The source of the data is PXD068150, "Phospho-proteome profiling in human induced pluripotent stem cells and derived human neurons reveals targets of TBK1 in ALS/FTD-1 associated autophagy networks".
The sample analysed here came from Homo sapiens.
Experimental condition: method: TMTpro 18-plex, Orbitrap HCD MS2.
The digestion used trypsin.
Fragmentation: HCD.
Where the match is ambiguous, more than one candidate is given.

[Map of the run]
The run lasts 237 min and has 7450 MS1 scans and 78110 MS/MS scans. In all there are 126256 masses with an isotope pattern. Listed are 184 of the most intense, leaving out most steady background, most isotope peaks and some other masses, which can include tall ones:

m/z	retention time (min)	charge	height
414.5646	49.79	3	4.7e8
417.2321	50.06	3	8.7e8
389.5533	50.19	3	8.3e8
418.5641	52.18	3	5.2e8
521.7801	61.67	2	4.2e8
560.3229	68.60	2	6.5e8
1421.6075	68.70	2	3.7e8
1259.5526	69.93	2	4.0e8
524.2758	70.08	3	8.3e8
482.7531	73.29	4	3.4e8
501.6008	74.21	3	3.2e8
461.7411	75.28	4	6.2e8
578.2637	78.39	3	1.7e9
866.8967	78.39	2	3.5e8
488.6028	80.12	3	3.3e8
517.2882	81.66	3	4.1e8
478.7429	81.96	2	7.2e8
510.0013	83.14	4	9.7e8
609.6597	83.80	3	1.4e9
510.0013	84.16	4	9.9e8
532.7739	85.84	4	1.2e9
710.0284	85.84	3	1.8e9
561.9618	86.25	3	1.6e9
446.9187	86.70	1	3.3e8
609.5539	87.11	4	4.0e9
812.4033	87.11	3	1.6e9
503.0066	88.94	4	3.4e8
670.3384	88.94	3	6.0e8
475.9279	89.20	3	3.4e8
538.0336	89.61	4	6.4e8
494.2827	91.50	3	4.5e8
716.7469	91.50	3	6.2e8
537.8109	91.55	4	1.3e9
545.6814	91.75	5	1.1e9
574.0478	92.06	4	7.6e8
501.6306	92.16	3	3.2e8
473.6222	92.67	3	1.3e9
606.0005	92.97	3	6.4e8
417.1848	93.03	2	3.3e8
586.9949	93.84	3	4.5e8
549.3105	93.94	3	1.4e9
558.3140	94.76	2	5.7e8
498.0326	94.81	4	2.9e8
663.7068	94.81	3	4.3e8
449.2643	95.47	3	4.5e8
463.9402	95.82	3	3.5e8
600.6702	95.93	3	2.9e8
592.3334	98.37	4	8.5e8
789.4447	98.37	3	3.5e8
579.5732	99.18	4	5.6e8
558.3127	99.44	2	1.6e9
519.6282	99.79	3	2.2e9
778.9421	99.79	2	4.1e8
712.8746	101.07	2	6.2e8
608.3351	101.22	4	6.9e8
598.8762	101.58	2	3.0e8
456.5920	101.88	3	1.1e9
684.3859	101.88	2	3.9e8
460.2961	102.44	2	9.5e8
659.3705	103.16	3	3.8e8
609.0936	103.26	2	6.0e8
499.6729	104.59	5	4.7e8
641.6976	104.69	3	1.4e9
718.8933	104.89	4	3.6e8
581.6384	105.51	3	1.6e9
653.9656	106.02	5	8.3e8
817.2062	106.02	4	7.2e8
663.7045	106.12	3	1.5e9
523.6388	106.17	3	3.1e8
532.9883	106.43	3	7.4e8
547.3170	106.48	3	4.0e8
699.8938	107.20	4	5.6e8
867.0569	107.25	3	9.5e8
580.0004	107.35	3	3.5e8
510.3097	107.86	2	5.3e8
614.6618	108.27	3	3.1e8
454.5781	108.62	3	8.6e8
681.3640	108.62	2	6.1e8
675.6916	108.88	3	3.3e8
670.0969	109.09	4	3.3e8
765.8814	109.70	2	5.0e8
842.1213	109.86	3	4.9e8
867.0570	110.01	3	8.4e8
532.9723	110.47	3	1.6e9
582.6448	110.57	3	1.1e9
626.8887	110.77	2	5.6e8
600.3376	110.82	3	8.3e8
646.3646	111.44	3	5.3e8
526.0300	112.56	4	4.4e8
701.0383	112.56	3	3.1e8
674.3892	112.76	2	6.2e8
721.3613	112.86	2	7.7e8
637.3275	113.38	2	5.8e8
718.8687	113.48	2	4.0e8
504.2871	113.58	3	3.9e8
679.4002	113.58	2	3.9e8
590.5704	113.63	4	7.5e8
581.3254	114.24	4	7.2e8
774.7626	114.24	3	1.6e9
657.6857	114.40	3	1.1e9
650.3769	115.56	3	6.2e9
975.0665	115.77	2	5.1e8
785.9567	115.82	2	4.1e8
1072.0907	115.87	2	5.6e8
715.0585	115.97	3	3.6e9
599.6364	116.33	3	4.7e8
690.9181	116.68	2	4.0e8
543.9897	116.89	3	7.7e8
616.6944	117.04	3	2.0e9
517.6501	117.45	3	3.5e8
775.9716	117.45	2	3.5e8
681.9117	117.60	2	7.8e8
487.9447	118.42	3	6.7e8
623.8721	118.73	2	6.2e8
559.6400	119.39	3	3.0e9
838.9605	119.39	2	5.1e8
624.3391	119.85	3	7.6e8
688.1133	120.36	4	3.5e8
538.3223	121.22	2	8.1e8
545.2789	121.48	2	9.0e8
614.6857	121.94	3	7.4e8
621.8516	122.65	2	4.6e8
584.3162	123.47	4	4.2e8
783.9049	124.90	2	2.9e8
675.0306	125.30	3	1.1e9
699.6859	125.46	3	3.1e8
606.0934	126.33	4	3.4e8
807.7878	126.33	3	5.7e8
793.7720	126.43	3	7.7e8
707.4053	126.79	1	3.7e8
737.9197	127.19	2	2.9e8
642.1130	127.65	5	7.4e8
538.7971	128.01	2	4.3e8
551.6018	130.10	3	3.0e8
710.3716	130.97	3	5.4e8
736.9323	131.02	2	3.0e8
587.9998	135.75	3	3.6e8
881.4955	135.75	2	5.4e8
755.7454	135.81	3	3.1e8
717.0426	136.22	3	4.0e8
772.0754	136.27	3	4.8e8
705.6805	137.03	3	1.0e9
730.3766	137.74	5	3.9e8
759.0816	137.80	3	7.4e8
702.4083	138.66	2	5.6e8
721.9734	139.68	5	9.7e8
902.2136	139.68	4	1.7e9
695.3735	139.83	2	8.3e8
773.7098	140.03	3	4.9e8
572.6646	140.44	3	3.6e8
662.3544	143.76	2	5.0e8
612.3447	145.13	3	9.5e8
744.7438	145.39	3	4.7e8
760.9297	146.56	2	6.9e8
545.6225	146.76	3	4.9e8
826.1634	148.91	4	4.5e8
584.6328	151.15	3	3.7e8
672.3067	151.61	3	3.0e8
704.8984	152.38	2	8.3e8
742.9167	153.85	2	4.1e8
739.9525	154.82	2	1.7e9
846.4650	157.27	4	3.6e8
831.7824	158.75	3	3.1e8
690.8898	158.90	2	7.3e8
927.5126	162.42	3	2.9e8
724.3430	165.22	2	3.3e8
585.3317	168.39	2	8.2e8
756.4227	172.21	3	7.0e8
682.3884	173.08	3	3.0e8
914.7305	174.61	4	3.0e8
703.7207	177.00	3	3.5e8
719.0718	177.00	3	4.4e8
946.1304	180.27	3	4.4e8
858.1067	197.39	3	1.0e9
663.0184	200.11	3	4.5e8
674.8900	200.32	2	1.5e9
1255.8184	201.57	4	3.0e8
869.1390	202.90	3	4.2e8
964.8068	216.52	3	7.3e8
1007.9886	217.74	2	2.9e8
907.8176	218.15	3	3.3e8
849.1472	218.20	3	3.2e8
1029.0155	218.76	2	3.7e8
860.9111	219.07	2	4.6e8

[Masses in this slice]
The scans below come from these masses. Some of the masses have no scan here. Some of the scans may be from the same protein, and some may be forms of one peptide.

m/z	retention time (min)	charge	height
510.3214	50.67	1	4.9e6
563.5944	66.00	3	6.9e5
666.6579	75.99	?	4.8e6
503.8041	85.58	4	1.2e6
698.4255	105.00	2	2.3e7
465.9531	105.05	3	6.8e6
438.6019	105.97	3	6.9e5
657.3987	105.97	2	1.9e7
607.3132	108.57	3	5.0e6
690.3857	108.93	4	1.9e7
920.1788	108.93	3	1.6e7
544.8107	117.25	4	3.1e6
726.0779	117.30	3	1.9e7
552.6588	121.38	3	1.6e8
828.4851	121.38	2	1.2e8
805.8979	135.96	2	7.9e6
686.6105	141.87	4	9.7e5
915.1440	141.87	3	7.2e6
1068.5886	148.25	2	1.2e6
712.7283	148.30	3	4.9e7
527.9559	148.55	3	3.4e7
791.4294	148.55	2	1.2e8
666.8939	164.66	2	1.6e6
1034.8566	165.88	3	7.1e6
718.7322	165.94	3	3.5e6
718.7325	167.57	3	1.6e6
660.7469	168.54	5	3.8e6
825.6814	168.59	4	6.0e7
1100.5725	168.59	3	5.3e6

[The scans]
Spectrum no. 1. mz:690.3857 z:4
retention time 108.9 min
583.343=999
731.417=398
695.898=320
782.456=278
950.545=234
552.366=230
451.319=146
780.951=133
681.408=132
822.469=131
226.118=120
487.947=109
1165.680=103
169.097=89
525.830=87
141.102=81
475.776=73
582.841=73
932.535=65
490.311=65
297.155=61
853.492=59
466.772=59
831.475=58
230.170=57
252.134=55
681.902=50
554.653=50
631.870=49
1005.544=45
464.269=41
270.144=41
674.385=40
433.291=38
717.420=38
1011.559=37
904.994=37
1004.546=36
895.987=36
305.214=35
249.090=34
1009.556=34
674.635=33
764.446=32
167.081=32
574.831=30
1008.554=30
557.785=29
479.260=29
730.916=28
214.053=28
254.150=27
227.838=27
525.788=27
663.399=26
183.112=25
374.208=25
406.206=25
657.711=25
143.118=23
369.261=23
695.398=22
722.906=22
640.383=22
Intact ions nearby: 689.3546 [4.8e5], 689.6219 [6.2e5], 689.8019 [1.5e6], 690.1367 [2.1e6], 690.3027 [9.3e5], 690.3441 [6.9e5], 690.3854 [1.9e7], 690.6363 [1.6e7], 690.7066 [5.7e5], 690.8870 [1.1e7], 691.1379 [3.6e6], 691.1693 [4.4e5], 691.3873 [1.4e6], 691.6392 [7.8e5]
Candidate sequences:
1. [+304.2071]-K[+304.2071]QNADPQAVTM[+15.9949]PATETK[+304.2071] 0.99
Explained peaks: {"451.319": "y1 +K[+304.2071]", "552.366": "y2 +T", "681.408": "y3 +E", "782.456": "y4 +T", "853.492": "y5 +A", "950.545": "y6 +P", "475.776": "y6 2+", "369.261": "b1 2+ +[+304.2071]-K[+304.2071]", "433.291": "b2 2+ +Q", "490.311": "b3 2+ +N", "525.830": "b4 2+ +A", "1165.680": "b5 +D", "583.343": "b5 2+", "631.870": "b6 2+ +P", "695.898": "b7 2+ +Q", "731.417": "b8 2+ +A", "780.951": "b9 2+ +V", "831.475": "b10 2+ +T", "904.994": "b11 2+ +M[+15.9949]", "663.399": "y3-H2O", "764.446": "y4-H2O", "932.535": "y6-H2O", "466.772": "y6-H2O 2+", "574.831": "b5-NH3 2+", "722.906": "b8-NH3 2+", "822.469": "b10-H2O 2+", "895.987": "b11-H2O 2+", "674.385": "precursor-CH4SO 4+", "141.102": "internal PA-CO", "169.097": "internal PA", "226.118": "internal PQ", "249.090": "internal TM[+15.9949]", "252.134": "internal PAT-H2O", "270.144": "internal PAT", "297.155": "internal PQA", "305.214": "intact tag", "674.635": "precursor-CH4SO 4+ 13C"}

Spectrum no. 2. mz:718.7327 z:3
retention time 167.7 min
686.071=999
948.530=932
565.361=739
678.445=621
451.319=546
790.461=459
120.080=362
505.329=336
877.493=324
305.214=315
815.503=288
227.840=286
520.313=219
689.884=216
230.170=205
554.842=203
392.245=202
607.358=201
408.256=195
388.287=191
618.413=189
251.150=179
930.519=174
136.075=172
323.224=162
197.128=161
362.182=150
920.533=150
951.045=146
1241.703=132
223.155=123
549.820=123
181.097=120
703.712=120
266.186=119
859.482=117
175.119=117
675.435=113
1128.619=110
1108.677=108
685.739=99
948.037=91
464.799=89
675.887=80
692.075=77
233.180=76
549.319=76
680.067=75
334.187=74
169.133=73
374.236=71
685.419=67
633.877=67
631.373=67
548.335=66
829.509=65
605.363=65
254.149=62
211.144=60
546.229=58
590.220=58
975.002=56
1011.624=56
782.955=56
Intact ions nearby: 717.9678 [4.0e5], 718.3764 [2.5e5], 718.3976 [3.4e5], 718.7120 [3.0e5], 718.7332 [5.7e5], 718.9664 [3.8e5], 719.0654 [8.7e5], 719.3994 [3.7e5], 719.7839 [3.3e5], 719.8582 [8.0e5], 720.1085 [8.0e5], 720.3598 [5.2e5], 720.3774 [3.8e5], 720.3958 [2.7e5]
Candidate sequences:
1. [+304.2071]-SLLGDSAPT[+79.9663]LHLNK[+304.2071] 0.99
Explained peaks: {"451.319": "y1 +K[+304.2071]", "565.361": "y2 +N", "678.445": "y3 +L", "815.503": "y4 +H", "408.256": "y4 2+", "464.799": "y5 2+ +L", "392.245": "b1 +[+304.2071]-S", "505.329": "b2 +L", "618.413": "b3 +L", "675.435": "b4 +G", "790.461": "b5 +D", "877.493": "b6 +S", "948.530": "b7 +A", "548.335": "y2-NH3", "1011.624": "y6-H3PO4", "1108.677": "y7-H3PO4", "554.842": "y7-H3PO4 2+", "633.877": "y9-H3PO4 2+", "859.482": "b6-H2O", "930.519": "b7-H2O", "1128.619": "b9-H3PO4", "1241.703": "b10-H3PO4", "689.884": "b11-H3PO4 2+", "920.533": "a7", "686.071": "precursor-H3PO4 3+", "223.155": "internal LH-CO", "251.150": "internal LH", "305.214": "intact tag"}

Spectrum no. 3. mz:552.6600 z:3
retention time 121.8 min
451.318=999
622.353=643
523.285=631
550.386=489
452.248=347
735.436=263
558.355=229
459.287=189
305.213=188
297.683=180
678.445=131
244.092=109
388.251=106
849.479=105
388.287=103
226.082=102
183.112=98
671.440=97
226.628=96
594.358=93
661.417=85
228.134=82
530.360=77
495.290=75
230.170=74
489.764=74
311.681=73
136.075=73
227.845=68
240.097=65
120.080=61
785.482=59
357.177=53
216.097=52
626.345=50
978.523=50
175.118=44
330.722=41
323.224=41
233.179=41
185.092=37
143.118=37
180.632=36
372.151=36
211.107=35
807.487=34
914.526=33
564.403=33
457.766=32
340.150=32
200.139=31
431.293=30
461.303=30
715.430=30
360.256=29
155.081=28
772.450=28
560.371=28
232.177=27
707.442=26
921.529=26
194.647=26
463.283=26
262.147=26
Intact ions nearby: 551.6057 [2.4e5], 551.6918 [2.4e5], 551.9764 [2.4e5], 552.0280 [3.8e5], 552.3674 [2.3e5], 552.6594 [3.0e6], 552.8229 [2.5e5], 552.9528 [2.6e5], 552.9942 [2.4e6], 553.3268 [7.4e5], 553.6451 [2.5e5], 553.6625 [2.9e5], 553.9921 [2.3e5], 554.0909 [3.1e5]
Candidate sequences:
1. [+304.2071]-M[+15.9949]AVLNEQVK[+304.2071] 0.99
Explained peaks: {"451.318": "y1 +K[+304.2071]", "550.386": "y2 +V", "678.445": "y3 +Q", "807.487": "y4 +E", "921.529": "y5 +N", "452.248": "b1 +[+304.2071]-M[+15.9949]", "523.285": "b2 +A", "622.353": "b3 +V", "735.436": "b4 +L", "849.479": "b5 +N", "978.523": "b6 +E", "661.417": "y3-NH3", "459.287": "b2-CH4SO", "558.355": "b3-CH4SO", "671.440": "b4-CH4SO", "785.482": "b5-CH4SO", "914.526": "b6-CH4SO", "495.290": "a2", "594.358": "a3", "707.442": "a4", "200.139": "internal LN-CO", "216.097": "internal NE-CO", "226.082": "internal NE-H2O", "228.134": "internal LN", "244.092": "internal NE", "357.177": "internal LNE", "372.151": "internal NEQ", "305.213": "intact tag"}

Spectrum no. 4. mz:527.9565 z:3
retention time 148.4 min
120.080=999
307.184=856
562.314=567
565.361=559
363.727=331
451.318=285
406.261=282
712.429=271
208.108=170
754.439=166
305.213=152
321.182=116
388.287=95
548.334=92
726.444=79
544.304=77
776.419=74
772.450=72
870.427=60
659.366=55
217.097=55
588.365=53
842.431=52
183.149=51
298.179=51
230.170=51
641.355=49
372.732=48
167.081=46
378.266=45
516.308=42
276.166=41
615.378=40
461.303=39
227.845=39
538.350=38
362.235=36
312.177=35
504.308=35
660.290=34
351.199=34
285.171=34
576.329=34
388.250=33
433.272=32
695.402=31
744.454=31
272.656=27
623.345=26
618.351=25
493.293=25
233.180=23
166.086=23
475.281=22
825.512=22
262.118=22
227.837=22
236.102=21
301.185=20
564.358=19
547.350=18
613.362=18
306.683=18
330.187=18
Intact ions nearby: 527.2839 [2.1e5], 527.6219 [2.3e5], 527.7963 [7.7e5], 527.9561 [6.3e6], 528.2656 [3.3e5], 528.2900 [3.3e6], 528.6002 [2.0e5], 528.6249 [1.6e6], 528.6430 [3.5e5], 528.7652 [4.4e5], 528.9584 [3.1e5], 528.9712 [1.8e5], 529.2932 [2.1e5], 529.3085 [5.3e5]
Candidate sequences:
1. [+304.2071]-TSS[+79.9663]PLFNK[+304.2071] 0.98
Explained peaks: {"451.318": "y1 +K[+304.2071]", "565.361": "y2 +N", "712.429": "y3 +F", "825.512": "y4 +L", "406.261": "b1 +[+304.2071]-T", "493.293": "b2 +S", "660.290": "b3 +S[+79.9663]", "870.427": "b5 +PL", "547.350": "y2-H2O", "548.334": "y2-NH3", "695.402": "y3-NH3", "475.281": "b2-H2O", "562.314": "b3-H3PO4", "659.366": "b4-H3PO4", "772.450": "b5-H3PO4", "378.266": "a1", "842.431": "a5", "262.118": "internal FN", "120.080": "immonium F", "305.213": "intact tag"}

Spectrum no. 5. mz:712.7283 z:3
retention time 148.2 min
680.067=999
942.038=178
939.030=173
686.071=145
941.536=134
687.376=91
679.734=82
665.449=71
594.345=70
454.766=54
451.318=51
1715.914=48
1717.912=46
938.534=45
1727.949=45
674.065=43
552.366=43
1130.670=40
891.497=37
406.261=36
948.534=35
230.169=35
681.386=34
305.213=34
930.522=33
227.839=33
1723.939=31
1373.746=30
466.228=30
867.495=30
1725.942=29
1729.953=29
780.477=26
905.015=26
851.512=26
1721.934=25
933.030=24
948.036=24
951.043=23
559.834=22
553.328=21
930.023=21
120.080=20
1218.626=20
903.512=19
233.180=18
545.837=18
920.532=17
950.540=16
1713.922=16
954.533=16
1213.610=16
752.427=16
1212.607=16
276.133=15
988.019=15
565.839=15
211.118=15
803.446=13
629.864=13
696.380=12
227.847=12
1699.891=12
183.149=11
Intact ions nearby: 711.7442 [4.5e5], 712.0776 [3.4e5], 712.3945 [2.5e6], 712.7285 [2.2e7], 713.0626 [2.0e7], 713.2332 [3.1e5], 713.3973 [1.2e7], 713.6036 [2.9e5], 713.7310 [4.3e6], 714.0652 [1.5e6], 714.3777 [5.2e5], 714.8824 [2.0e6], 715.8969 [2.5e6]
Candidate sequences:
1. [+304.2071]-TFQARPLS[+79.9663]ADLTK[+304.2071] 0.99
Explained peaks: {"451.318": "y1 +K[+304.2071]", "552.366": "y2 +T", "665.449": "y3 +L", "780.477": "y4 +D", "851.512": "y5 +A", "406.261": "b1 +[+304.2071]-T", "553.328": "b2 +F", "681.386": "b3 +Q", "752.427": "b4 +A", "454.766": "b5 2+ +R", "559.834": "b7 2+ +PL", "920.532": "y6-H3PO4", "1130.670": "y8-H3PO4", "565.839": "y8-H3PO4 2+", "891.497": "b5-NH3", "594.345": "b8-H3PO4 2+", "629.864": "b9-H3PO4 2+", "1373.746": "b10-H3PO4", "687.376": "b10-H3PO4 2+", "680.067": "precursor-H3PO4 3+", "276.133": "internal FQ", "120.080": "immonium F", "305.213": "intact tag"}

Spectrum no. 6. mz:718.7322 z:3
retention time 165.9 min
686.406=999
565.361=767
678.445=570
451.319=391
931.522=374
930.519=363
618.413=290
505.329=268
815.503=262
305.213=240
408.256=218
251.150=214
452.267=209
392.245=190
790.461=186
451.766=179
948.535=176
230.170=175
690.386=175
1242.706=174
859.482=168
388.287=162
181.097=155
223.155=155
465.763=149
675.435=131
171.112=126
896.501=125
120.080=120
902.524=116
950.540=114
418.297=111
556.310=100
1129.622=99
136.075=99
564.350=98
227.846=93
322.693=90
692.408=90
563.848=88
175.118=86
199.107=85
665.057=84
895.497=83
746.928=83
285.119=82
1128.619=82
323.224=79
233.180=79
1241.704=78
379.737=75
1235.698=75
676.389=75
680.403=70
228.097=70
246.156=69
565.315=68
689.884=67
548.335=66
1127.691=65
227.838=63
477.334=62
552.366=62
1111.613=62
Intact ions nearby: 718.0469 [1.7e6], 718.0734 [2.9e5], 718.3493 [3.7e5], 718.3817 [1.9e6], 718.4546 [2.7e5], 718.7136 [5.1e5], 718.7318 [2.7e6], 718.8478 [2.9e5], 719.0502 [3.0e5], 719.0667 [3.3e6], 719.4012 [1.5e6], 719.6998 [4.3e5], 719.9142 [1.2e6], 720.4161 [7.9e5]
The same precursor as scan 2, but 2 min earlier. A modification may sit on another residue here, which would move the fragments between the two sites. The peaks in common include that scan's b3, b4, b5, y1, y2, y3, y4 and y4 2+.
Candidate sequences:
1. [+304.2071]-SLLGDS[+79.9663]APTLHLNK[+304.2071] 0.98
Explained peaks: {"451.319": "y1 +K[+304.2071]", "565.361": "y2 +N", "678.445": "y3 +L", "815.503": "y4 +H", "408.256": "y4 2+", "563.848": "y7 2+ +PTL", "392.245": "b1 +[+304.2071]-S", "505.329": "b2 +L", "618.413": "b3 +L", "675.435": "b4 +G", "790.461": "b5 +D", "548.335": "y2-NH3", "859.482": "b6-H3PO4", "930.519": "b7-H3PO4", "1128.619": "b9-H3PO4", "1241.704": "b10-H3PO4", "689.884": "b11-H3PO4 2+", "477.334": "a2", "171.112": "internal LG", "181.097": "internal PT-H2O", "199.107": "internal PT", "223.155": "internal LH-CO", "251.150": "internal LH", "305.213": "intact tag", "564.350": "y7 2+ 13C", "931.522": "b7-H3PO4 13C", "1129.622": "b9-H3PO4 13C"}

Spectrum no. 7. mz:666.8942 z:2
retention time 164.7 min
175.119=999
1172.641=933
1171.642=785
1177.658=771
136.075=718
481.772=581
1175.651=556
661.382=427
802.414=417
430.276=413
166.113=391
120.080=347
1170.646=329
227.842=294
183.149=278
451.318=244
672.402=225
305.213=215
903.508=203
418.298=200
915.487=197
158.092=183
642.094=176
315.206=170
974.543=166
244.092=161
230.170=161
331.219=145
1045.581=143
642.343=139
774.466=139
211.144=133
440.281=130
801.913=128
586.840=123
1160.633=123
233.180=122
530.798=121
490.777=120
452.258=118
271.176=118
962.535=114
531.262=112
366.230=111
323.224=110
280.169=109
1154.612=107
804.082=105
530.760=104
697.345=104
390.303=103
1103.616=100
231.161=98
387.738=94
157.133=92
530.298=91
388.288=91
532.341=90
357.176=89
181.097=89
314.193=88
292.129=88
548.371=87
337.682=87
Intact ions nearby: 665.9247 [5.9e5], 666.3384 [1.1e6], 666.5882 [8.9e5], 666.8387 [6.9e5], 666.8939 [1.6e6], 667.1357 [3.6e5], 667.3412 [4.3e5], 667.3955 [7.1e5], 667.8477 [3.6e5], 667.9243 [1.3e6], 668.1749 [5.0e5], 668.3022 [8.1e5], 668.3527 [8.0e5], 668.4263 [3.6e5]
Candidate sequences:
1. [+304.2071]-LNEIEAALR 0.99
Explained peaks: {"175.119": "y1 +R", "430.276": "y4 +AAL", "672.402": "y6 +IE", "915.487": "y8 +NE", "418.298": "b1 +[+304.2071]-L", "532.341": "b2 +N", "661.382": "b3 +E", "774.466": "b4 +I", "903.508": "b5 +E", "974.543": "b6 +A", "1045.581": "b7 +A", "158.092": "y1-NH3", "271.176": "y2-NH3", "390.303": "a1", "357.176": "internal NEI", "305.213": "intact tag"}

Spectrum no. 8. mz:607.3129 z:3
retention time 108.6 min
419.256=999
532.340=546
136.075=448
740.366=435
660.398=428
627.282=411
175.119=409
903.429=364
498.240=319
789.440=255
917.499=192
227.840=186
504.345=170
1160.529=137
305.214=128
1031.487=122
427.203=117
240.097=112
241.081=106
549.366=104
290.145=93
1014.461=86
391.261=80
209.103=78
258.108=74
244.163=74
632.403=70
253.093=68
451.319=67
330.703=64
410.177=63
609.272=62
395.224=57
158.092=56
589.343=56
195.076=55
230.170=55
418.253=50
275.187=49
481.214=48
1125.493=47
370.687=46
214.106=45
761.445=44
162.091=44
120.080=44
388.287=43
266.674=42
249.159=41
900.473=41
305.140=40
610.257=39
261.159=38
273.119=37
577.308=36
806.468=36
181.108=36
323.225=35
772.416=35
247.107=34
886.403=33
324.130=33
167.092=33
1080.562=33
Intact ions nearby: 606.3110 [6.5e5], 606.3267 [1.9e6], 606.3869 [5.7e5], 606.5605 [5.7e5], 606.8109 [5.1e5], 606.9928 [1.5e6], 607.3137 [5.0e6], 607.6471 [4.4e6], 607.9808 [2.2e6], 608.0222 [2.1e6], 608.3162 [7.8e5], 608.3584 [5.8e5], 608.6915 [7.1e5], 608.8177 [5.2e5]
Candidate sequences:
1. [+304.2071]-NLQEQYLEAHDR 0.99
Explained peaks: {"175.119": "y1 +R", "290.145": "y2 +D", "427.203": "y3 +H", "214.106": "y3 2+", "498.240": "y4 +A", "627.282": "y5 +E", "740.366": "y6 +L", "370.687": "y6 2+", "903.429": "y7 +Y", "1031.487": "y8 +Q", "1160.529": "y9 +E", "419.256": "b1 +[+304.2071]-N", "532.340": "b2 +L", "660.398": "b3 +Q", "789.440": "b4 +E", "917.499": "b5 +Q", "1080.562": "b6 +Y", "158.092": "y1-NH3", "273.119": "y2-NH3", "410.177": "y3-NH3", "481.214": "y4-NH3", "609.272": "y5-H2O", "610.257": "y5-NH3", "305.140": "y5-H2O 2+", "886.403": "y7-NH3", "1014.461": "y8-NH3", "772.416": "b4-NH3", "900.473": "b5-NH3", "391.261": "a1", "504.345": "a2", "632.403": "a3", "761.445": "a4", "181.108": "internal AH-CO", "209.103": "internal AH", "240.097": "internal QE-H2O", "253.093": "internal HD", "258.108": "internal QE", "324.130": "internal AHD", "136.075": "immonium Y", "305.214": "intact tag"}

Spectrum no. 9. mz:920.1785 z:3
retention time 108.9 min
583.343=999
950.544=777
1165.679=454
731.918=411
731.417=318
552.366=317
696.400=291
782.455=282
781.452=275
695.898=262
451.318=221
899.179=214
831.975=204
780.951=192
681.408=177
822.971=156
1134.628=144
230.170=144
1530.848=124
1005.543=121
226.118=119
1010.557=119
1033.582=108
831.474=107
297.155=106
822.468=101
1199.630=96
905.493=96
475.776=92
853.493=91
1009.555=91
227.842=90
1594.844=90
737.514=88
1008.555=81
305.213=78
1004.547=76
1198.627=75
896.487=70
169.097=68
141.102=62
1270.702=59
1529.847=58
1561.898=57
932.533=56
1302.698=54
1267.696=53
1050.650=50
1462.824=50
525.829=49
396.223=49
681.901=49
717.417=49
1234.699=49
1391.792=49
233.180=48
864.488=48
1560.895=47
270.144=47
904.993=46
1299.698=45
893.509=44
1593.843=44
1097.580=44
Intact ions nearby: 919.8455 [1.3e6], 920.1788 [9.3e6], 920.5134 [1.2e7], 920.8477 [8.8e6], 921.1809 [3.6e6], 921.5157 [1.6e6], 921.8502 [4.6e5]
Same neutral mass as scan 1, in a different charge state and at about the same time. Recurring here: scan 1's b11 2+, y1, y2, y3, y4, y5, y6 and y6 2+.
Candidate sequences:
1. [+304.2071]-K[+304.2071]QNADPQAVTM[+15.9949]PATETK[+304.2071] 0.99
Explained peaks: {"451.318": "y1 +K[+304.2071]", "552.366": "y2 +T", "681.408": "y3 +E", "782.455": "y4 +T", "853.493": "y5 +A", "950.544": "y6 +P", "475.776": "y6 2+", "1097.580": "y7 +M[+15.9949]", "1198.627": "y8 +T", "1593.843": "y12", "737.514": "b1 +[+304.2071]-K[+304.2071]", "1050.650": "b4 +QNA", "525.829": "b4 2+", "1165.679": "b5 +D", "583.343": "b5 2+", "695.898": "b7 2+ +PQ", "731.417": "b8 2+ +A", "1560.895": "b9 +V", "780.951": "b9 2+", "831.474": "b10 2+ +T", "904.993": "b11 2+ +M[+15.9949]", "932.533": "y6-H2O", "1033.582": "y7-CH4SO", "1134.628": "y8-CH4SO", "1529.847": "y12-CH4SO", "822.468": "b10-H2O 2+", "896.487": "b11-NH3 2+", "141.102": "internal PA-CO", "169.097": "internal PA", "226.118": "internal PQ", "270.144": "internal PAT", "297.155": "internal PQA", "396.223": "internal PQAV", "305.213": "intact tag", "696.400": "b7 2+ 13C", "731.918": "b8 2+ 13C", "781.452": "b9 2+ 13C", "822.971": "b10-H2O 2+ 13C", "831.975": "b10 2+ 13C", "905.493": "b11 2+ 13C", "1199.630": "y8 13C", "1561.898": "b9 13C"}

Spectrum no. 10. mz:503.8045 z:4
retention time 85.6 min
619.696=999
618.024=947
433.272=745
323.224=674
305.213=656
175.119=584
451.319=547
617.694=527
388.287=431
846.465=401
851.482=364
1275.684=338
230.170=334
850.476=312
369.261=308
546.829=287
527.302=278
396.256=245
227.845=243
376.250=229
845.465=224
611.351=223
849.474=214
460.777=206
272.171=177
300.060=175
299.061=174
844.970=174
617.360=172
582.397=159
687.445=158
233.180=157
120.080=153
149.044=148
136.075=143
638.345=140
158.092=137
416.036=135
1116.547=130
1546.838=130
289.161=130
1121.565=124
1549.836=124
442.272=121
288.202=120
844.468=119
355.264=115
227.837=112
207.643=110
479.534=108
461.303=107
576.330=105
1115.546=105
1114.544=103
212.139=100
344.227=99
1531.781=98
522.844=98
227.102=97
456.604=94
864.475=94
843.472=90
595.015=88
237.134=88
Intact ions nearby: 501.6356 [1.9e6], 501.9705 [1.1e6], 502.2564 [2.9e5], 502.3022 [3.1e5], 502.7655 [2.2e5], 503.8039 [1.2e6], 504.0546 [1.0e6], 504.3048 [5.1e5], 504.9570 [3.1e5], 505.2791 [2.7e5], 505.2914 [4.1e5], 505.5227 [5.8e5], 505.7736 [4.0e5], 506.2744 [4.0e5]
Candidate sequences:
1. [+304.2071]-K[+304.2071]PEEESPRK[+304.2071] 0.99
Explained peaks: {"451.319": "y1 +K[+304.2071]", "396.256": "y4 2+ +SPR", "460.777": "y5 2+ +E", "1275.684": "y8 +PEE", "638.345": "y8 2+", "369.261": "b1 2+ +[+304.2071]-K[+304.2071]", "546.829": "b4 2+ +PEE", "611.351": "b5 2+ +E", "687.445": "y3-NH3", "344.227": "y3-NH3 2+", "305.213": "intact tag"}

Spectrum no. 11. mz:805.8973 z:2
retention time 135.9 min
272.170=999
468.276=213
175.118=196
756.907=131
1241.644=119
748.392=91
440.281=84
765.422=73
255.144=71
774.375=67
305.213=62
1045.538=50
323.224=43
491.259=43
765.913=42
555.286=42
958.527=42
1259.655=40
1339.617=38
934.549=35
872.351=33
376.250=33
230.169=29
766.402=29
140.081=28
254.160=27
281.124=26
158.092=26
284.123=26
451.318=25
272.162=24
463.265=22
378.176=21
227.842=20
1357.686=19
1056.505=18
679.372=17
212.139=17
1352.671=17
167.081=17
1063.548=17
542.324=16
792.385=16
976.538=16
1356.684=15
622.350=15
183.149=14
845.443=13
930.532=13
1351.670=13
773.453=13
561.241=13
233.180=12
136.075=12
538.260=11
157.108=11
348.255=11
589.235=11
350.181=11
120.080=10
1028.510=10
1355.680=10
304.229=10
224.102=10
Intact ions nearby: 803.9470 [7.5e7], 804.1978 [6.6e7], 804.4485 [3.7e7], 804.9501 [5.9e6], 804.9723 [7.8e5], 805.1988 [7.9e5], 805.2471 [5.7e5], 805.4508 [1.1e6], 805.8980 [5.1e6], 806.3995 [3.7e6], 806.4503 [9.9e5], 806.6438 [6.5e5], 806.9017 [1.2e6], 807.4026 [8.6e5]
Candidate sequences:
1. [+304.2071]-YPGGS[+79.9663]PIPADPR 0.99
Explained peaks: {"175.118": "y1 +R", "272.170": "y2 +P", "555.286": "y5 +PAD", "765.422": "y7 +PI", "468.276": "b1 +[+304.2071]-Y", "622.350": "b3 +PG", "679.372": "b4 +G", "1056.505": "b7 +S[+79.9663]PI", "1339.617": "b10 +PAD", "157.108": "y1-H2O", "158.092": "y1-NH3", "254.160": "y2-H2O", "255.144": "y2-NH3", "538.260": "y5-NH3", "1045.538": "y11-H3PO4", "748.392": "b5-H3PO4", "845.443": "b6-H3PO4", "958.527": "b7-H3PO4", "1241.644": "b10-H3PO4", "440.281": "a1", "1028.510": "a7", "756.907": "precursor-H3PO4 2+", "284.123": "internal PAD", "589.235": "internal PGGS[+79.9663]PI", "136.075": "immonium Y", "305.213": "intact tag"}

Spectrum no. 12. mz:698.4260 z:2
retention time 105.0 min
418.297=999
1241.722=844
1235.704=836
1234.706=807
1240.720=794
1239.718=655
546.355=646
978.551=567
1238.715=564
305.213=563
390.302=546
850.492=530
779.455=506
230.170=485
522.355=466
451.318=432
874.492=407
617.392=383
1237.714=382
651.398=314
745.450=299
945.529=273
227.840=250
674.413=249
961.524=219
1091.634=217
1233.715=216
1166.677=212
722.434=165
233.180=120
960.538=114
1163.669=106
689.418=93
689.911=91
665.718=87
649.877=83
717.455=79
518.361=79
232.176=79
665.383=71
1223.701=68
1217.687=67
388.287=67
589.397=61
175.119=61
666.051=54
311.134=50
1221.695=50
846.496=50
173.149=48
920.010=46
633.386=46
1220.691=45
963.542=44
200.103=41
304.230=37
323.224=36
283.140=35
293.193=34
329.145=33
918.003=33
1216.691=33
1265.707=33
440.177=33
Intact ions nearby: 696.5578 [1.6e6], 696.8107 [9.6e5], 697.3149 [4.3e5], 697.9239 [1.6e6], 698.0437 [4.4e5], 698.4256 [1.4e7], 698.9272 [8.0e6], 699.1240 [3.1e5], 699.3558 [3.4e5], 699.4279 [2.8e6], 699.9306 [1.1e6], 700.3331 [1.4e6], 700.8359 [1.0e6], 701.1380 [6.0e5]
Candidate sequences:
1. [+304.2071]-IQAGAEAK[+304.2071] 0.99
Explained peaks: {"451.318": "y1 +K[+304.2071]", "522.355": "y2 +A", "651.398": "y3 +E", "722.434": "y4 +A", "779.455": "y5 +G", "850.492": "y6 +A", "978.551": "y7 +Q", "418.297": "b1 +[+304.2071]-I", "546.355": "b2 +Q", "617.392": "b3 +A", "674.413": "b4 +G", "745.450": "b5 +A", "874.492": "b6 +E", "945.529": "b7 +A", "633.386": "y3-H2O", "960.538": "y7-H2O", "961.524": "y7-NH3", "390.302": "a1", "518.361": "a2", "589.397": "a3", "717.455": "a5", "846.496": "a6", "689.418": "precursor-H2O 2+", "689.911": "precursor-NH3 2+", "200.103": "internal QA", "329.145": "internal AGAE", "305.213": "intact tag"}

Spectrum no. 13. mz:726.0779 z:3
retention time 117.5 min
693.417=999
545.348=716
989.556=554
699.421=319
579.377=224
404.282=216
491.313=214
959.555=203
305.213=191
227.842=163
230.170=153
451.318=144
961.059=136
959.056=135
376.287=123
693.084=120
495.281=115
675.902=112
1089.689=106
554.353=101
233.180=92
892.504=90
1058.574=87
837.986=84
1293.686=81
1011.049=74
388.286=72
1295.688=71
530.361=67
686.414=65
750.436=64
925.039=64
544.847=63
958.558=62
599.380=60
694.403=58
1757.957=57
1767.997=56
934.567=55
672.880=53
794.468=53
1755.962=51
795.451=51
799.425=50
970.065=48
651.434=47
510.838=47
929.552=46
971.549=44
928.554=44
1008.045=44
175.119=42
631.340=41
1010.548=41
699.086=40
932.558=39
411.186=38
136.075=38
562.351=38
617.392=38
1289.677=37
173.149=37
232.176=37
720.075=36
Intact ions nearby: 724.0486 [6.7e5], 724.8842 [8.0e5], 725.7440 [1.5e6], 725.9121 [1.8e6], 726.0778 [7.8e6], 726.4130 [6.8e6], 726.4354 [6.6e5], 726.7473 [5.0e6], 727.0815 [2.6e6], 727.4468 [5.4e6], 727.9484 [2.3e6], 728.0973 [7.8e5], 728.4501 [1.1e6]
Candidate sequences:
1. [+304.2071]-VSPK[+304.2071]S[+79.9663]PPTDQK[+304.2071] 0.99
Explained peaks: {"451.318": "y1 +K[+304.2071]", "579.377": "y2 +Q", "694.403": "y3 +D", "795.451": "y4 +T", "892.504": "y5 +P", "989.556": "y6 +P", "495.281": "y6 2+", "404.282": "b1 +[+304.2071]-V", "491.313": "b2 +S", "510.838": "b4 2+ +PK[+304.2071]", "799.425": "b9 2+", "562.351": "y2-NH3", "971.549": "y6-H2O", "1058.574": "y7-H3PO4", "794.468": "y9-H3PO4 2+", "837.986": "y10-H3PO4 2+", "1089.689": "b5-H3PO4", "545.348": "b5-H3PO4 2+", "750.436": "b9-H3PO4 2+", "376.287": "a1", "693.417": "precursor-H3PO4 3+", "720.075": "precursor-H2O 3+", "411.186": "internal PPTD", "530.361": "internal PK[+304.2071]", "599.380": "internal SPK[+304.2071]-H2O", "617.392": "internal SPK[+304.2071]", "305.213": "intact tag"}

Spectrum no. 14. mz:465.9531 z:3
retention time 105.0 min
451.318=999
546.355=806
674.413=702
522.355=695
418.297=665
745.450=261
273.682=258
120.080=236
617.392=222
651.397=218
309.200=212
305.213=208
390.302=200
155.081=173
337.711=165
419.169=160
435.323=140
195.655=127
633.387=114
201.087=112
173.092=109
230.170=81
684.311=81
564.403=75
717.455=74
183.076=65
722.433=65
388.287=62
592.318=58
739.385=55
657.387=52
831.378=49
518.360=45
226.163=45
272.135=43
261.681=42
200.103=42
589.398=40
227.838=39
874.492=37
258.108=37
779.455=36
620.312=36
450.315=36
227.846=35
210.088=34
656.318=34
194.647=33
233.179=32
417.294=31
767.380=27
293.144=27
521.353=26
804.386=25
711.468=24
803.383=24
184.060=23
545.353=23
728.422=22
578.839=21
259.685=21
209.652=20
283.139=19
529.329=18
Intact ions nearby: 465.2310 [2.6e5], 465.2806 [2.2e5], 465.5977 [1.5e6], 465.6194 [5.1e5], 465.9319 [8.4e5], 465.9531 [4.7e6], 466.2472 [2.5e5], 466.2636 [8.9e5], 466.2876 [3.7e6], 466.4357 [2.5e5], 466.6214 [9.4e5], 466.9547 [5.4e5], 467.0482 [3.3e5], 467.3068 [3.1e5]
Same neutral mass as scan 12, in a different charge state and at about the same time. The peaks in common include scan 12's b4, b5, b6, y1, y2, y3, y4 and y5.
Candidate sequences:
1. [+304.2071]-IQAGAEAK[+304.2071] 0.99
Explained peaks: {"451.318": "y1 +K[+304.2071]", "226.163": "y1 2+", "522.355": "y2 +A", "261.681": "y2 2+", "651.397": "y3 +E", "722.433": "y4 +A", "779.455": "y5 +G", "418.297": "b1 +[+304.2071]-I", "546.355": "b2 +Q", "617.392": "b3 +A", "674.413": "b4 +G", "745.450": "b5 +A", "874.492": "b6 +E", "633.387": "y3-H2O", "529.329": "b2-NH3", "657.387": "b4-NH3", "728.422": "b5-NH3", "390.302": "a1", "518.360": "a2", "589.398": "a3", "717.455": "a5", "173.092": "internal AE-CO", "183.076": "internal AE-H2O", "200.103": "internal QA", "201.087": "internal AE", "258.108": "internal GAE", "305.213": "intact tag"}

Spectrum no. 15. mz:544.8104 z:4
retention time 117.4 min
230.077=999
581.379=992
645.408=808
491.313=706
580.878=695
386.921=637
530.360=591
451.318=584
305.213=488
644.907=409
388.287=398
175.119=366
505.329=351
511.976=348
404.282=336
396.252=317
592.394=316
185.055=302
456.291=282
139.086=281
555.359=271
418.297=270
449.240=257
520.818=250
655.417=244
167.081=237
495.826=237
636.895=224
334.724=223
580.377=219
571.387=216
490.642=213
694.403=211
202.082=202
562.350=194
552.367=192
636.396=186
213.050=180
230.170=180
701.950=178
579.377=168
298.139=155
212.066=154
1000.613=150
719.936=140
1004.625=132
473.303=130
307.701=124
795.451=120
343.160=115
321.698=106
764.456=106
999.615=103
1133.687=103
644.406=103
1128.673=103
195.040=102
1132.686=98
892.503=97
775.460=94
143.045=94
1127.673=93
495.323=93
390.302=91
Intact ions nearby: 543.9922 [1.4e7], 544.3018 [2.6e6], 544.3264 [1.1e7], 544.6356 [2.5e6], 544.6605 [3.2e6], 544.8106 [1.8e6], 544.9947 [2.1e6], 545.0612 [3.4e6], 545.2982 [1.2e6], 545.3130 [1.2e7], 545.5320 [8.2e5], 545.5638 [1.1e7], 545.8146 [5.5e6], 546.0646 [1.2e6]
Same neutral mass as scan 13, at another charge and at about the same time. The peaks in common include that scan's b1, b2, y1, y2, y3, y4 and y5.
Candidate sequences:
1. [+304.2071]-VSPK[+304.2071]S[+79.9663]PPTDQK[+304.2071] 0.85
2. [+304.2071]-VS[+79.9663]PK[+304.2071]SPPTDQK[+304.2071] 0.05
Explained peaks (first sequence): {"451.318": "y1 +K[+304.2071]", "579.377": "y2 +Q", "694.403": "y3 +D", "795.451": "y4 +T", "892.503": "y5 +P", "404.282": "b1 +[+304.2071]-V", "491.313": "b2 +S", "562.350": "y2-NH3", "473.303": "b2-H2O", "305.213": "intact tag"}

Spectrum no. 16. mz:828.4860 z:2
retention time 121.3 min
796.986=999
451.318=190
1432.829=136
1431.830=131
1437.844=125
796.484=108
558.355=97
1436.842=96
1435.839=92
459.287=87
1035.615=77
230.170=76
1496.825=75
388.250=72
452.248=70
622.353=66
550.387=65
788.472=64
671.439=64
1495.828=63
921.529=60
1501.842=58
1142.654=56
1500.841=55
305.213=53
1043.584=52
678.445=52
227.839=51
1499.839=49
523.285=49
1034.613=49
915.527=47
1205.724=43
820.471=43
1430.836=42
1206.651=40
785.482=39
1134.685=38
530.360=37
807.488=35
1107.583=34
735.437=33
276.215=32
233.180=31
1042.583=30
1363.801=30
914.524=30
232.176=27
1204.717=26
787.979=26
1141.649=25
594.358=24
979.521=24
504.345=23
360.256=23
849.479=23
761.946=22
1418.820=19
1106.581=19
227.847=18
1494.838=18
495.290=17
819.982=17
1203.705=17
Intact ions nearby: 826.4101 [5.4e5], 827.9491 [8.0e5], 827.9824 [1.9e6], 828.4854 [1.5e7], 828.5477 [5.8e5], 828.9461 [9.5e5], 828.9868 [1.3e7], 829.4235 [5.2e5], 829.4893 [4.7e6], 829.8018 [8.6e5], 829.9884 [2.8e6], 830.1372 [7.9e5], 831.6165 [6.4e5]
Same neutral mass as scan 3, in a different charge state. Shared peaks include that scan's b3, b4, b5, y1, y2, y3, y4 and y5.
Candidate sequences:
1. [+304.2071]-M[+15.9949]AVLNEQVK[+304.2071] 0.99
Explained peaks: {"451.318": "y1 +K[+304.2071]", "550.387": "y2 +V", "678.445": "y3 +Q", "807.488": "y4 +E", "921.529": "y5 +N", "1034.613": "y6 +L", "1204.717": "y8 +AV", "452.248": "b1 +[+304.2071]-M[+15.9949]", "523.285": "b2 +A", "622.353": "b3 +V", "735.437": "b4 +L", "849.479": "b5 +N", "1106.581": "b7 +EQ", "459.287": "b2-CH4SO", "558.355": "b3-CH4SO", "671.439": "b4-CH4SO", "785.482": "b5-CH4SO", "914.524": "b6-CH4SO", "1042.583": "b7-CH4SO", "1141.649": "b8-CH4SO", "495.290": "a2", "594.358": "a3", "796.484": "precursor-CH4SO 2+", "305.213": "intact tag"}

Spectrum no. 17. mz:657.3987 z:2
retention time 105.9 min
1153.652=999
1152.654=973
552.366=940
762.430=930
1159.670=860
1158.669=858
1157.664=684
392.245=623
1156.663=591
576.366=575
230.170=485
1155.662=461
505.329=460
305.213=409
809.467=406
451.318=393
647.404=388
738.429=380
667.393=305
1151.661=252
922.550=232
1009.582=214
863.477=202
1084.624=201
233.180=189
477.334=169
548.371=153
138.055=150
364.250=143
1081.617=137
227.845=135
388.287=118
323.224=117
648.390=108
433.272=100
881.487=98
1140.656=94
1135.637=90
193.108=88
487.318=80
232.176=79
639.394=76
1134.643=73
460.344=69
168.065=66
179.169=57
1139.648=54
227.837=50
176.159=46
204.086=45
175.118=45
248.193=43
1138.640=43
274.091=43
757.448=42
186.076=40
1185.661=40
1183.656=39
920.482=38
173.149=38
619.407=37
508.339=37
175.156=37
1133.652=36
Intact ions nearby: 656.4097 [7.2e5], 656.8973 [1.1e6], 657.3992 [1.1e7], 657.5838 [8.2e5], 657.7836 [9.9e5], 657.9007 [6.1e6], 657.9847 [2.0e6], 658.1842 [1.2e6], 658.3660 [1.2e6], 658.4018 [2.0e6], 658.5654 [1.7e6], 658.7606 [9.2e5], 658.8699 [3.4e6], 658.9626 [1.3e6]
Candidate sequences:
1. [+304.2071]-SLAADTK[+304.2071] 0.99
Explained peaks: {"451.318": "y1 +K[+304.2071]", "552.366": "y2 +T", "667.393": "y3 +D", "738.429": "y4 +A", "809.467": "y5 +A", "922.550": "y6 +L", "392.245": "b1 +[+304.2071]-S", "505.329": "b2 +L", "576.366": "b3 +A", "647.404": "b4 +A", "762.430": "b5 +D", "863.477": "b6 +T", "487.318": "b2-H2O", "364.250": "a1", "477.334": "a2", "548.371": "a3", "619.407": "a4", "648.390": "precursor-H2O 2+", "305.213": "intact tag"}

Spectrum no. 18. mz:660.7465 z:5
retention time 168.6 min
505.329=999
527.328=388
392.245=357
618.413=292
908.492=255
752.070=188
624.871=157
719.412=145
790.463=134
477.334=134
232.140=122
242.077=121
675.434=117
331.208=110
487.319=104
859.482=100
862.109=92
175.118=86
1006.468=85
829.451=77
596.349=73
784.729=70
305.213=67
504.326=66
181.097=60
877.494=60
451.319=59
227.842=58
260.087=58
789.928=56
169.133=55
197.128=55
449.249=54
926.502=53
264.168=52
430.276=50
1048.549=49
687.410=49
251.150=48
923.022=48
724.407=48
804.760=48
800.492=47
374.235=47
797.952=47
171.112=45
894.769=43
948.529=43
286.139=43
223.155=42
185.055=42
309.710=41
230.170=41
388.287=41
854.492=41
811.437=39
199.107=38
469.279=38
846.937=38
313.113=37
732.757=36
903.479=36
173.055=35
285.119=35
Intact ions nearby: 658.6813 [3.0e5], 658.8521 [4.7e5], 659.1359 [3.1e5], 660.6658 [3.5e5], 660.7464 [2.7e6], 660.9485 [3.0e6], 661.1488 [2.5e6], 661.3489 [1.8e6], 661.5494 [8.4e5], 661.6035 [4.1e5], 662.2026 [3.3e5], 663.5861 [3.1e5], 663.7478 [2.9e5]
Compared with scan 2, the neutral mass is about 1145.52 Da heavier. The peaks in common include that scan's b1, b2, b3, b4, b5, b6 and b7.
Candidate sequences:
1. [+304.2071]-SLLGDSAPTLHLNK[+304.2071]GT[+79.9663]PSQS[+79.9663]PVVGR 0.98
Explained peaks: {"175.118": "y1 +R", "232.140": "y2 +G", "331.208": "y3 +V", "430.276": "y4 +V", "527.328": "y5 +P", "264.168": "y5 2+", "1006.468": "y9", "784.729": "y18 3+", "894.769": "y22 3+", "392.245": "b1 +[+304.2071]-S", "505.329": "b2 +L", "618.413": "b3 +L", "675.434": "b4 +G", "790.463": "b5 +D", "877.494": "b6 +S", "948.529": "b7 +A", "596.349": "y6-H3PO4", "724.407": "y7-H3PO4", "811.437": "y8-H3PO4", "908.492": "y9-H3PO4", "846.937": "y13-H3PO4 2+", "903.479": "y14-H3PO4 2+", "487.319": "b2-H2O", "859.482": "b6-H2O", "477.334": "a2", "169.133": "internal PV-CO", "171.112": "internal LG", "173.055": "internal GD", "181.097": "internal PT-H2O", "197.128": "internal PV", "199.107": "internal PT", "223.155": "internal LH-CO", "242.077": "internal GDS-H2O", "251.150": "internal LH", "260.087": "internal GDS", "286.139": "internal LGD", "449.249": "internal PTLH", "305.213": "intact tag"}

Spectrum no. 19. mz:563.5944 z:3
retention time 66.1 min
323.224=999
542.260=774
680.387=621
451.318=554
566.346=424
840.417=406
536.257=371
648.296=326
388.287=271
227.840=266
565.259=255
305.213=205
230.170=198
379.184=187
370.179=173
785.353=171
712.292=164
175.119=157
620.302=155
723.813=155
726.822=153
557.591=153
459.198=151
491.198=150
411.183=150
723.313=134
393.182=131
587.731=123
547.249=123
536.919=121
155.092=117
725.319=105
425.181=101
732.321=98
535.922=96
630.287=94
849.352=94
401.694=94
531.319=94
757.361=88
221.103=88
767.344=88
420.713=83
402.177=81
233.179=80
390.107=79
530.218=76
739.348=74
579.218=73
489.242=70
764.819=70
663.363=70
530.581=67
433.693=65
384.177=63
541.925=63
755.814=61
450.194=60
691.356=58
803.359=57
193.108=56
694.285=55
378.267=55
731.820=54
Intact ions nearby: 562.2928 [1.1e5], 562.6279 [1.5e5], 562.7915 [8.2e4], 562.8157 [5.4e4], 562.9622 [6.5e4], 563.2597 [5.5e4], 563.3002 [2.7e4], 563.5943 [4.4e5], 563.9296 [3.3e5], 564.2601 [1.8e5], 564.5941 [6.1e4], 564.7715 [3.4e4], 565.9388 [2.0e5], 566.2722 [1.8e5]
Candidate sequences: no confident match

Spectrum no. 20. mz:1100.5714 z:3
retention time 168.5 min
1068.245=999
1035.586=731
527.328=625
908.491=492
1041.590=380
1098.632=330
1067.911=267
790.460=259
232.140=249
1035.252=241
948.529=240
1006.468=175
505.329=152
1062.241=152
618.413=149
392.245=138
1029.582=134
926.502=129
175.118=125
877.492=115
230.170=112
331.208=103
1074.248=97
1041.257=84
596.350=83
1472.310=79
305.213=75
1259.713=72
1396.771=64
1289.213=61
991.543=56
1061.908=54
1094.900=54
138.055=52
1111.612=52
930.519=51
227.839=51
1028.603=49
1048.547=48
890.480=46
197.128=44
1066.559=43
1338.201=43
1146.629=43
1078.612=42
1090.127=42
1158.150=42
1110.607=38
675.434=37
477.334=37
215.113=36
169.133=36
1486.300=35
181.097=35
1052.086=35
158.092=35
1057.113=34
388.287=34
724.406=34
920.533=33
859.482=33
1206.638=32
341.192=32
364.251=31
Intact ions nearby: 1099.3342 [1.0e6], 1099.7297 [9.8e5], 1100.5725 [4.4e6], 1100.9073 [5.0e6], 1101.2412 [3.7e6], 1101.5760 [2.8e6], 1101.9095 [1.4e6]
Same neutral mass as scan 18, in a different charge state and at about the same time. The peaks in common include scan 18's b5, b6, b7, y1, y2, y3, y5 and y9.
Candidate sequences:
1. [+304.2071]-SLLGDSAPTLHLNK[+304.2071]GT[+79.9663]PSQS[+79.9663]PVVGR 0.99
Explained peaks: {"175.118": "y1 +R", "232.140": "y2 +G", "331.208": "y3 +V", "527.328": "y5 +PV", "1006.468": "y9", "392.245": "b1 +[+304.2071]-S", "505.329": "b2 +L", "618.413": "b3 +L", "675.434": "b4 +G", "790.460": "b5 +D", "877.492": "b6 +S", "948.529": "b7 +A", "1146.629": "b9 +PT", "1259.713": "b10 +L", "1396.771": "b11 +H", "1028.603": "b14 2+ +LNK[+304.2071]", "1057.113": "b15 2+ +G", "158.092": "y1-NH3", "215.113": "y2-NH3", "596.350": "y6-H3PO4", "724.406": "y7-H3PO4", "908.491": "y9-H3PO4", "1206.638": "y20-H3PO4 2+", "859.482": "b6-H2O", "930.519": "b7-H2O", "1098.632": "b16-H3PO4 2+", "1338.201": "b20-H3PO4 2+", "364.251": "a1", "477.334": "a2", "920.533": "a7", "1067.911": "precursor-H3PO4 3+", "1094.900": "precursor-NH3 3+", "169.133": "internal PV-CO", "197.128": "internal PV", "305.213": "intact tag"}

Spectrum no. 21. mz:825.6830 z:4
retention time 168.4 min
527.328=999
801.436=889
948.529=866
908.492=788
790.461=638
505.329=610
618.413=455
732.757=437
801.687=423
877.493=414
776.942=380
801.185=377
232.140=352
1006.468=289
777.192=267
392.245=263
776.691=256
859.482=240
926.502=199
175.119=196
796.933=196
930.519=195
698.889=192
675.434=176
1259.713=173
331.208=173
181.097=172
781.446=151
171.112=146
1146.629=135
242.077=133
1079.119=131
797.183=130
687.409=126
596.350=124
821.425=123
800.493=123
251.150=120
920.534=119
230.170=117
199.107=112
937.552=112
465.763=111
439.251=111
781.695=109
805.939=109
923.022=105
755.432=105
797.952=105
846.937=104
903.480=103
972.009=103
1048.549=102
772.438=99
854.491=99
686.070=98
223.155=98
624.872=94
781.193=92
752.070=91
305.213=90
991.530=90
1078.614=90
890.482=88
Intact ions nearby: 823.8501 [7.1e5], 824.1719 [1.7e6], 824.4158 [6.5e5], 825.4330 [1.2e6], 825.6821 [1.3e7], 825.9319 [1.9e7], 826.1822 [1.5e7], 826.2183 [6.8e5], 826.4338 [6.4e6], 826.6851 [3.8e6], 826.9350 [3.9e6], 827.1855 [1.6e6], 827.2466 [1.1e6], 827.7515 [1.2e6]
Same neutral mass as scan 18, at another charge and at about the same time. The peaks in common include that scan's b5, b6, b7, y1, y2, y3, y5 and y9.
Candidate sequences:
1. [+304.2071]-SLLGDSAPTLHLNK[+304.2071]GT[+79.9663]PSQS[+79.9663]PVVGR 0.98
Explained peaks: {"175.119": "y1 +R", "232.140": "y2 +G", "331.208": "y3 +V", "527.328": "y5 +PV", "1006.468": "y9", "392.245": "b1 +[+304.2071]-S", "505.329": "b2 +L", "618.413": "b3 +L", "675.434": "b4 +G", "790.461": "b5 +D", "877.493": "b6 +S", "948.529": "b7 +A", "1146.629": "b9 +PT", "1259.713": "b10 +L", "698.889": "b11 2+ +H", "755.432": "b12 2+ +L", "686.070": "b14 3+ +NK[+304.2071]", "596.350": "y6-H3PO4", "908.492": "y9-H3PO4", "846.937": "y13-H3PO4 2+", "903.480": "y14-H3PO4 2+", "972.009": "y15-H3PO4 2+", "859.482": "b6-H2O", "930.519": "b7-H2O", "920.534": "a7", "801.185": "precursor-H3PO4 4+", "821.425": "precursor-NH3 4+", "171.112": "internal LG", "181.097": "internal PT-H2O", "199.107": "internal PT", "223.155": "internal LH-CO", "251.150": "internal LH", "305.213": "intact tag", "801.436": "precursor-H3PO4 4+ 13C", "801.687": "precursor-H3PO4 4+ 13C2"}

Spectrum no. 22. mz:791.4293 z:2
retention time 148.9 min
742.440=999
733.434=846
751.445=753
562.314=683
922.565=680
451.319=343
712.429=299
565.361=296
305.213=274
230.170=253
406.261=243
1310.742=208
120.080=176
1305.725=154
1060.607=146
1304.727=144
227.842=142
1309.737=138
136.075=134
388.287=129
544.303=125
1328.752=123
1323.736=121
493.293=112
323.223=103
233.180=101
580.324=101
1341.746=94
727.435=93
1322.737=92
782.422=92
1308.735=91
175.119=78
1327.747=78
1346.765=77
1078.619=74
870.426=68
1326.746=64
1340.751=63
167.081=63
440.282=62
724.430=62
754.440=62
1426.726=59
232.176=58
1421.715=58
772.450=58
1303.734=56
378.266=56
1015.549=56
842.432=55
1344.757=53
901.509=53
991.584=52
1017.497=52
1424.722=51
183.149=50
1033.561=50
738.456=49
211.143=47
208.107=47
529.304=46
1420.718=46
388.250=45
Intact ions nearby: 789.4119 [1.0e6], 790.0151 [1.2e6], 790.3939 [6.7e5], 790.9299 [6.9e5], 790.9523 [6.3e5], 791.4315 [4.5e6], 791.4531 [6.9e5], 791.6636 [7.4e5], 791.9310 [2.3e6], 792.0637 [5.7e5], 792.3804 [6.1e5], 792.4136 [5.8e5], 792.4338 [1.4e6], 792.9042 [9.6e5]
The same neutral mass as scan 4, in a different charge state and at about the same time. The peaks in common include scan 4's b1, b2, b5, y1, y2 and y3.
Candidate sequences:
1. [+304.2071]-TSS[+79.9663]PLFNK[+304.2071] 0.99
Explained peaks: {"451.319": "y1 +K[+304.2071]", "565.361": "y2 +N", "712.429": "y3 +F", "922.565": "y5 +PL", "406.261": "b1 +[+304.2071]-T", "493.293": "b2 +S", "870.426": "b5 +S[+79.9663]PL", "1017.497": "b6 +F", "991.584": "y6-H3PO4", "1078.619": "y7-H3PO4", "562.314": "b3-H3PO4", "772.450": "b5-H3PO4", "1033.561": "b7-H3PO4", "378.266": "a1", "842.432": "a5", "742.440": "precursor-H3PO4 2+", "782.422": "precursor-H2O 2+", "183.149": "internal PL-CO", "211.143": "internal PL", "120.080": "immonium F", "305.213": "intact tag"}

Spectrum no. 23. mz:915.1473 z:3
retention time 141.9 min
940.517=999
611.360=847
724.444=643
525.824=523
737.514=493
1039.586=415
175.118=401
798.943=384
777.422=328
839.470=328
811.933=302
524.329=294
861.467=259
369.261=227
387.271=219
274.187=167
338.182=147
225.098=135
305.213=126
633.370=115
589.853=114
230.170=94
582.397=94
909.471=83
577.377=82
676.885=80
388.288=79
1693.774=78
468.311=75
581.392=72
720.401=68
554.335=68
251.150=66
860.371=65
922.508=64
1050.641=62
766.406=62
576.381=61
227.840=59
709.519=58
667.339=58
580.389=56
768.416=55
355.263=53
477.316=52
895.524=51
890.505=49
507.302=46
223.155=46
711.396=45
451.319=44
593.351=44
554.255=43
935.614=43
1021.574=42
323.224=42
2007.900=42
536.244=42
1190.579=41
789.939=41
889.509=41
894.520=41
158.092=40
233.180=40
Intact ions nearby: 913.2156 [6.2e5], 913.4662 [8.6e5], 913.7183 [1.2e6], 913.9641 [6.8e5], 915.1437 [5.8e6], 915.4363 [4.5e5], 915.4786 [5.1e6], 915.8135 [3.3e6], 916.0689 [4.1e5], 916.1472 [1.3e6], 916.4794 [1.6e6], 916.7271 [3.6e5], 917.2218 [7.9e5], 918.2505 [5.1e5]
Candidate sequences:
1. [+304.2071]-K[+304.2071]PTDGASSSNC[+47.9847]VTDISHLVR 0.90
Explained peaks: {"175.118": "y1 +R", "274.187": "y2 +V", "387.271": "y3 +L", "524.329": "y4 +H", "611.360": "y5 +S", "724.444": "y6 +I", "839.470": "y7 +D", "940.517": "y8 +T", "1039.586": "y9 +V", "1190.579": "y10 +C[+47.9847]", "1693.774": "y16", "737.514": "b1 +[+304.2071]-K[+304.2071]", "369.261": "b1 2+", "935.614": "b3 +PT", "468.311": "b3 2+", "1050.641": "b4 +D", "525.824": "b4 2+", "554.335": "b5 2+ +G", "589.853": "b6 2+ +A", "633.370": "b7 2+ +S", "676.885": "b8 2+ +S", "720.401": "b9 2+ +S", "777.422": "b10 2+ +N", "158.092": "y1-NH3", "507.302": "y4-NH3", "593.351": "y5-H2O", "922.508": "y8-H2O", "1021.574": "y9-H2O", "711.396": "b9-H2O 2+", "768.416": "b10-H2O 2+", "709.519": "a1", "909.471": "precursor-NH3 3+", "223.155": "internal HL-CO", "225.098": "internal SH", "251.150": "internal HL", "338.182": "internal ISH", "305.213": "intact tag"}

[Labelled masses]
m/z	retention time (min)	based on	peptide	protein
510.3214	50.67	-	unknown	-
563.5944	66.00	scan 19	unknown	-
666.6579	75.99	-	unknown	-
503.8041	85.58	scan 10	[+304.2071]-K[+304.2071]PEEESPRK[+304.2071]	NASP
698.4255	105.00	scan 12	[+304.2071]-IQAGAEAK[+304.2071]	MAGED2
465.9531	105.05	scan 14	[+304.2071]-IQAGAEAK[+304.2071]	MAGED2
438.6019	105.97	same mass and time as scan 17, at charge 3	[+304.2071]-SLAADTK[+304.2071]	MAGED2
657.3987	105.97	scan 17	[+304.2071]-SLAADTK[+304.2071]	MAGED2
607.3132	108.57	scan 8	[+304.2071]-NLQEQYLEAHDR	NASP
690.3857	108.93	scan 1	[+304.2071]-K[+304.2071]QNADPQAVTM[+15.9949]PATETK[+304.2071]	MAGED2
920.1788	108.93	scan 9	[+304.2071]-K[+304.2071]QNADPQAVTM[+15.9949]PATETK[+304.2071]	MAGED2
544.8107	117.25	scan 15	[+304.2071]-VSPK[+304.2071]S[+79.9663]PPTDQK[+304.2071] (site uncertain)	KIAA1671
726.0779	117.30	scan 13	[+304.2071]-VSPK[+304.2071]S[+79.9663]PPTDQK[+304.2071]	KIAA1671
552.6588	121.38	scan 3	[+304.2071]-M[+15.9949]AVLNEQVK[+304.2071]	NASP
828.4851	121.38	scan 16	[+304.2071]-M[+15.9949]AVLNEQVK[+304.2071]	NASP
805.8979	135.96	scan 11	[+304.2071]-YPGGS[+79.9663]PIPADPR	KIAA1671
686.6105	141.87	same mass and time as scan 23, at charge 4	[+304.2071]-K[+304.2071]PTDGASSSNC[+47.9847]VTDISHLVR	NASP
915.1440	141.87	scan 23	[+304.2071]-K[+304.2071]PTDGASSSNC[+47.9847]VTDISHLVR	NASP
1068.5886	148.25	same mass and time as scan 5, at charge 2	[+304.2071]-TFQARPLS[+79.9663]ADLTK[+304.2071]	KIAA1671
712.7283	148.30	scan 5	[+304.2071]-TFQARPLS[+79.9663]ADLTK[+304.2071]	KIAA1671
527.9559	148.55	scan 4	[+304.2071]-TSS[+79.9663]PLFNK[+304.2071]	KIAA1671
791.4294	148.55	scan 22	[+304.2071]-TSS[+79.9663]PLFNK[+304.2071]	KIAA1671
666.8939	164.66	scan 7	[+304.2071]-LNEIEAALR	MICAL1
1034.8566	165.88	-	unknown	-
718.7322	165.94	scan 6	[+304.2071]-SLLGDS[+79.9663]APTLHLNK[+304.2071]	AGFG1
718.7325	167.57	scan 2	[+304.2071]-SLLGDSAPT[+79.9663]LHLNK[+304.2071]	AGFG1
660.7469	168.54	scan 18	[+304.2071]-SLLGDSAPTLHLNK[+304.2071]GT[+79.9663]PSQS[+79.9663]PVVGR	AGFG1
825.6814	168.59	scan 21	[+304.2071]-SLLGDSAPTLHLNK[+304.2071]GT[+79.9663]PSQS[+79.9663]PVVGR	AGFG1
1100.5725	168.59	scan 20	[+304.2071]-SLLGDSAPTLHLNK[+304.2071]GT[+79.9663]PSQS[+79.9663]PVVGR	AGFG1

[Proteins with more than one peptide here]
- Scans 1, 9, 12, 14 and 17: 3 peptides of Melanoma-associated antigen D2 (MAGED2, Q9UNF1). These scans cover residues 101-124 and 531-538 of its 606 residues.
- Scans 2, 6, 18, 20 and 21: 2 peptides of Arf-GAP domain and FG repeat-containing protein 1 (AGFG1, P52594). These scans cover residues 162-186 of its 562 residues.
- Scans 3, 8, 10, 16 and 23: 4 peptides of Nuclear autoantigenic sperm protein (NASP, P49321). These scans cover residues 570-581, 618-626, 698-717 and 721-729 of its 788 residues.
- Scans 4, 5, 11, 13, 15 and 22: 4 peptides of Uncharacterized protein KIAA1671 (KIAA1671, Q9BY89). These scans cover residues 126-133, 501-513, 1308-1319 and 1362-1372 of its 1806 residues.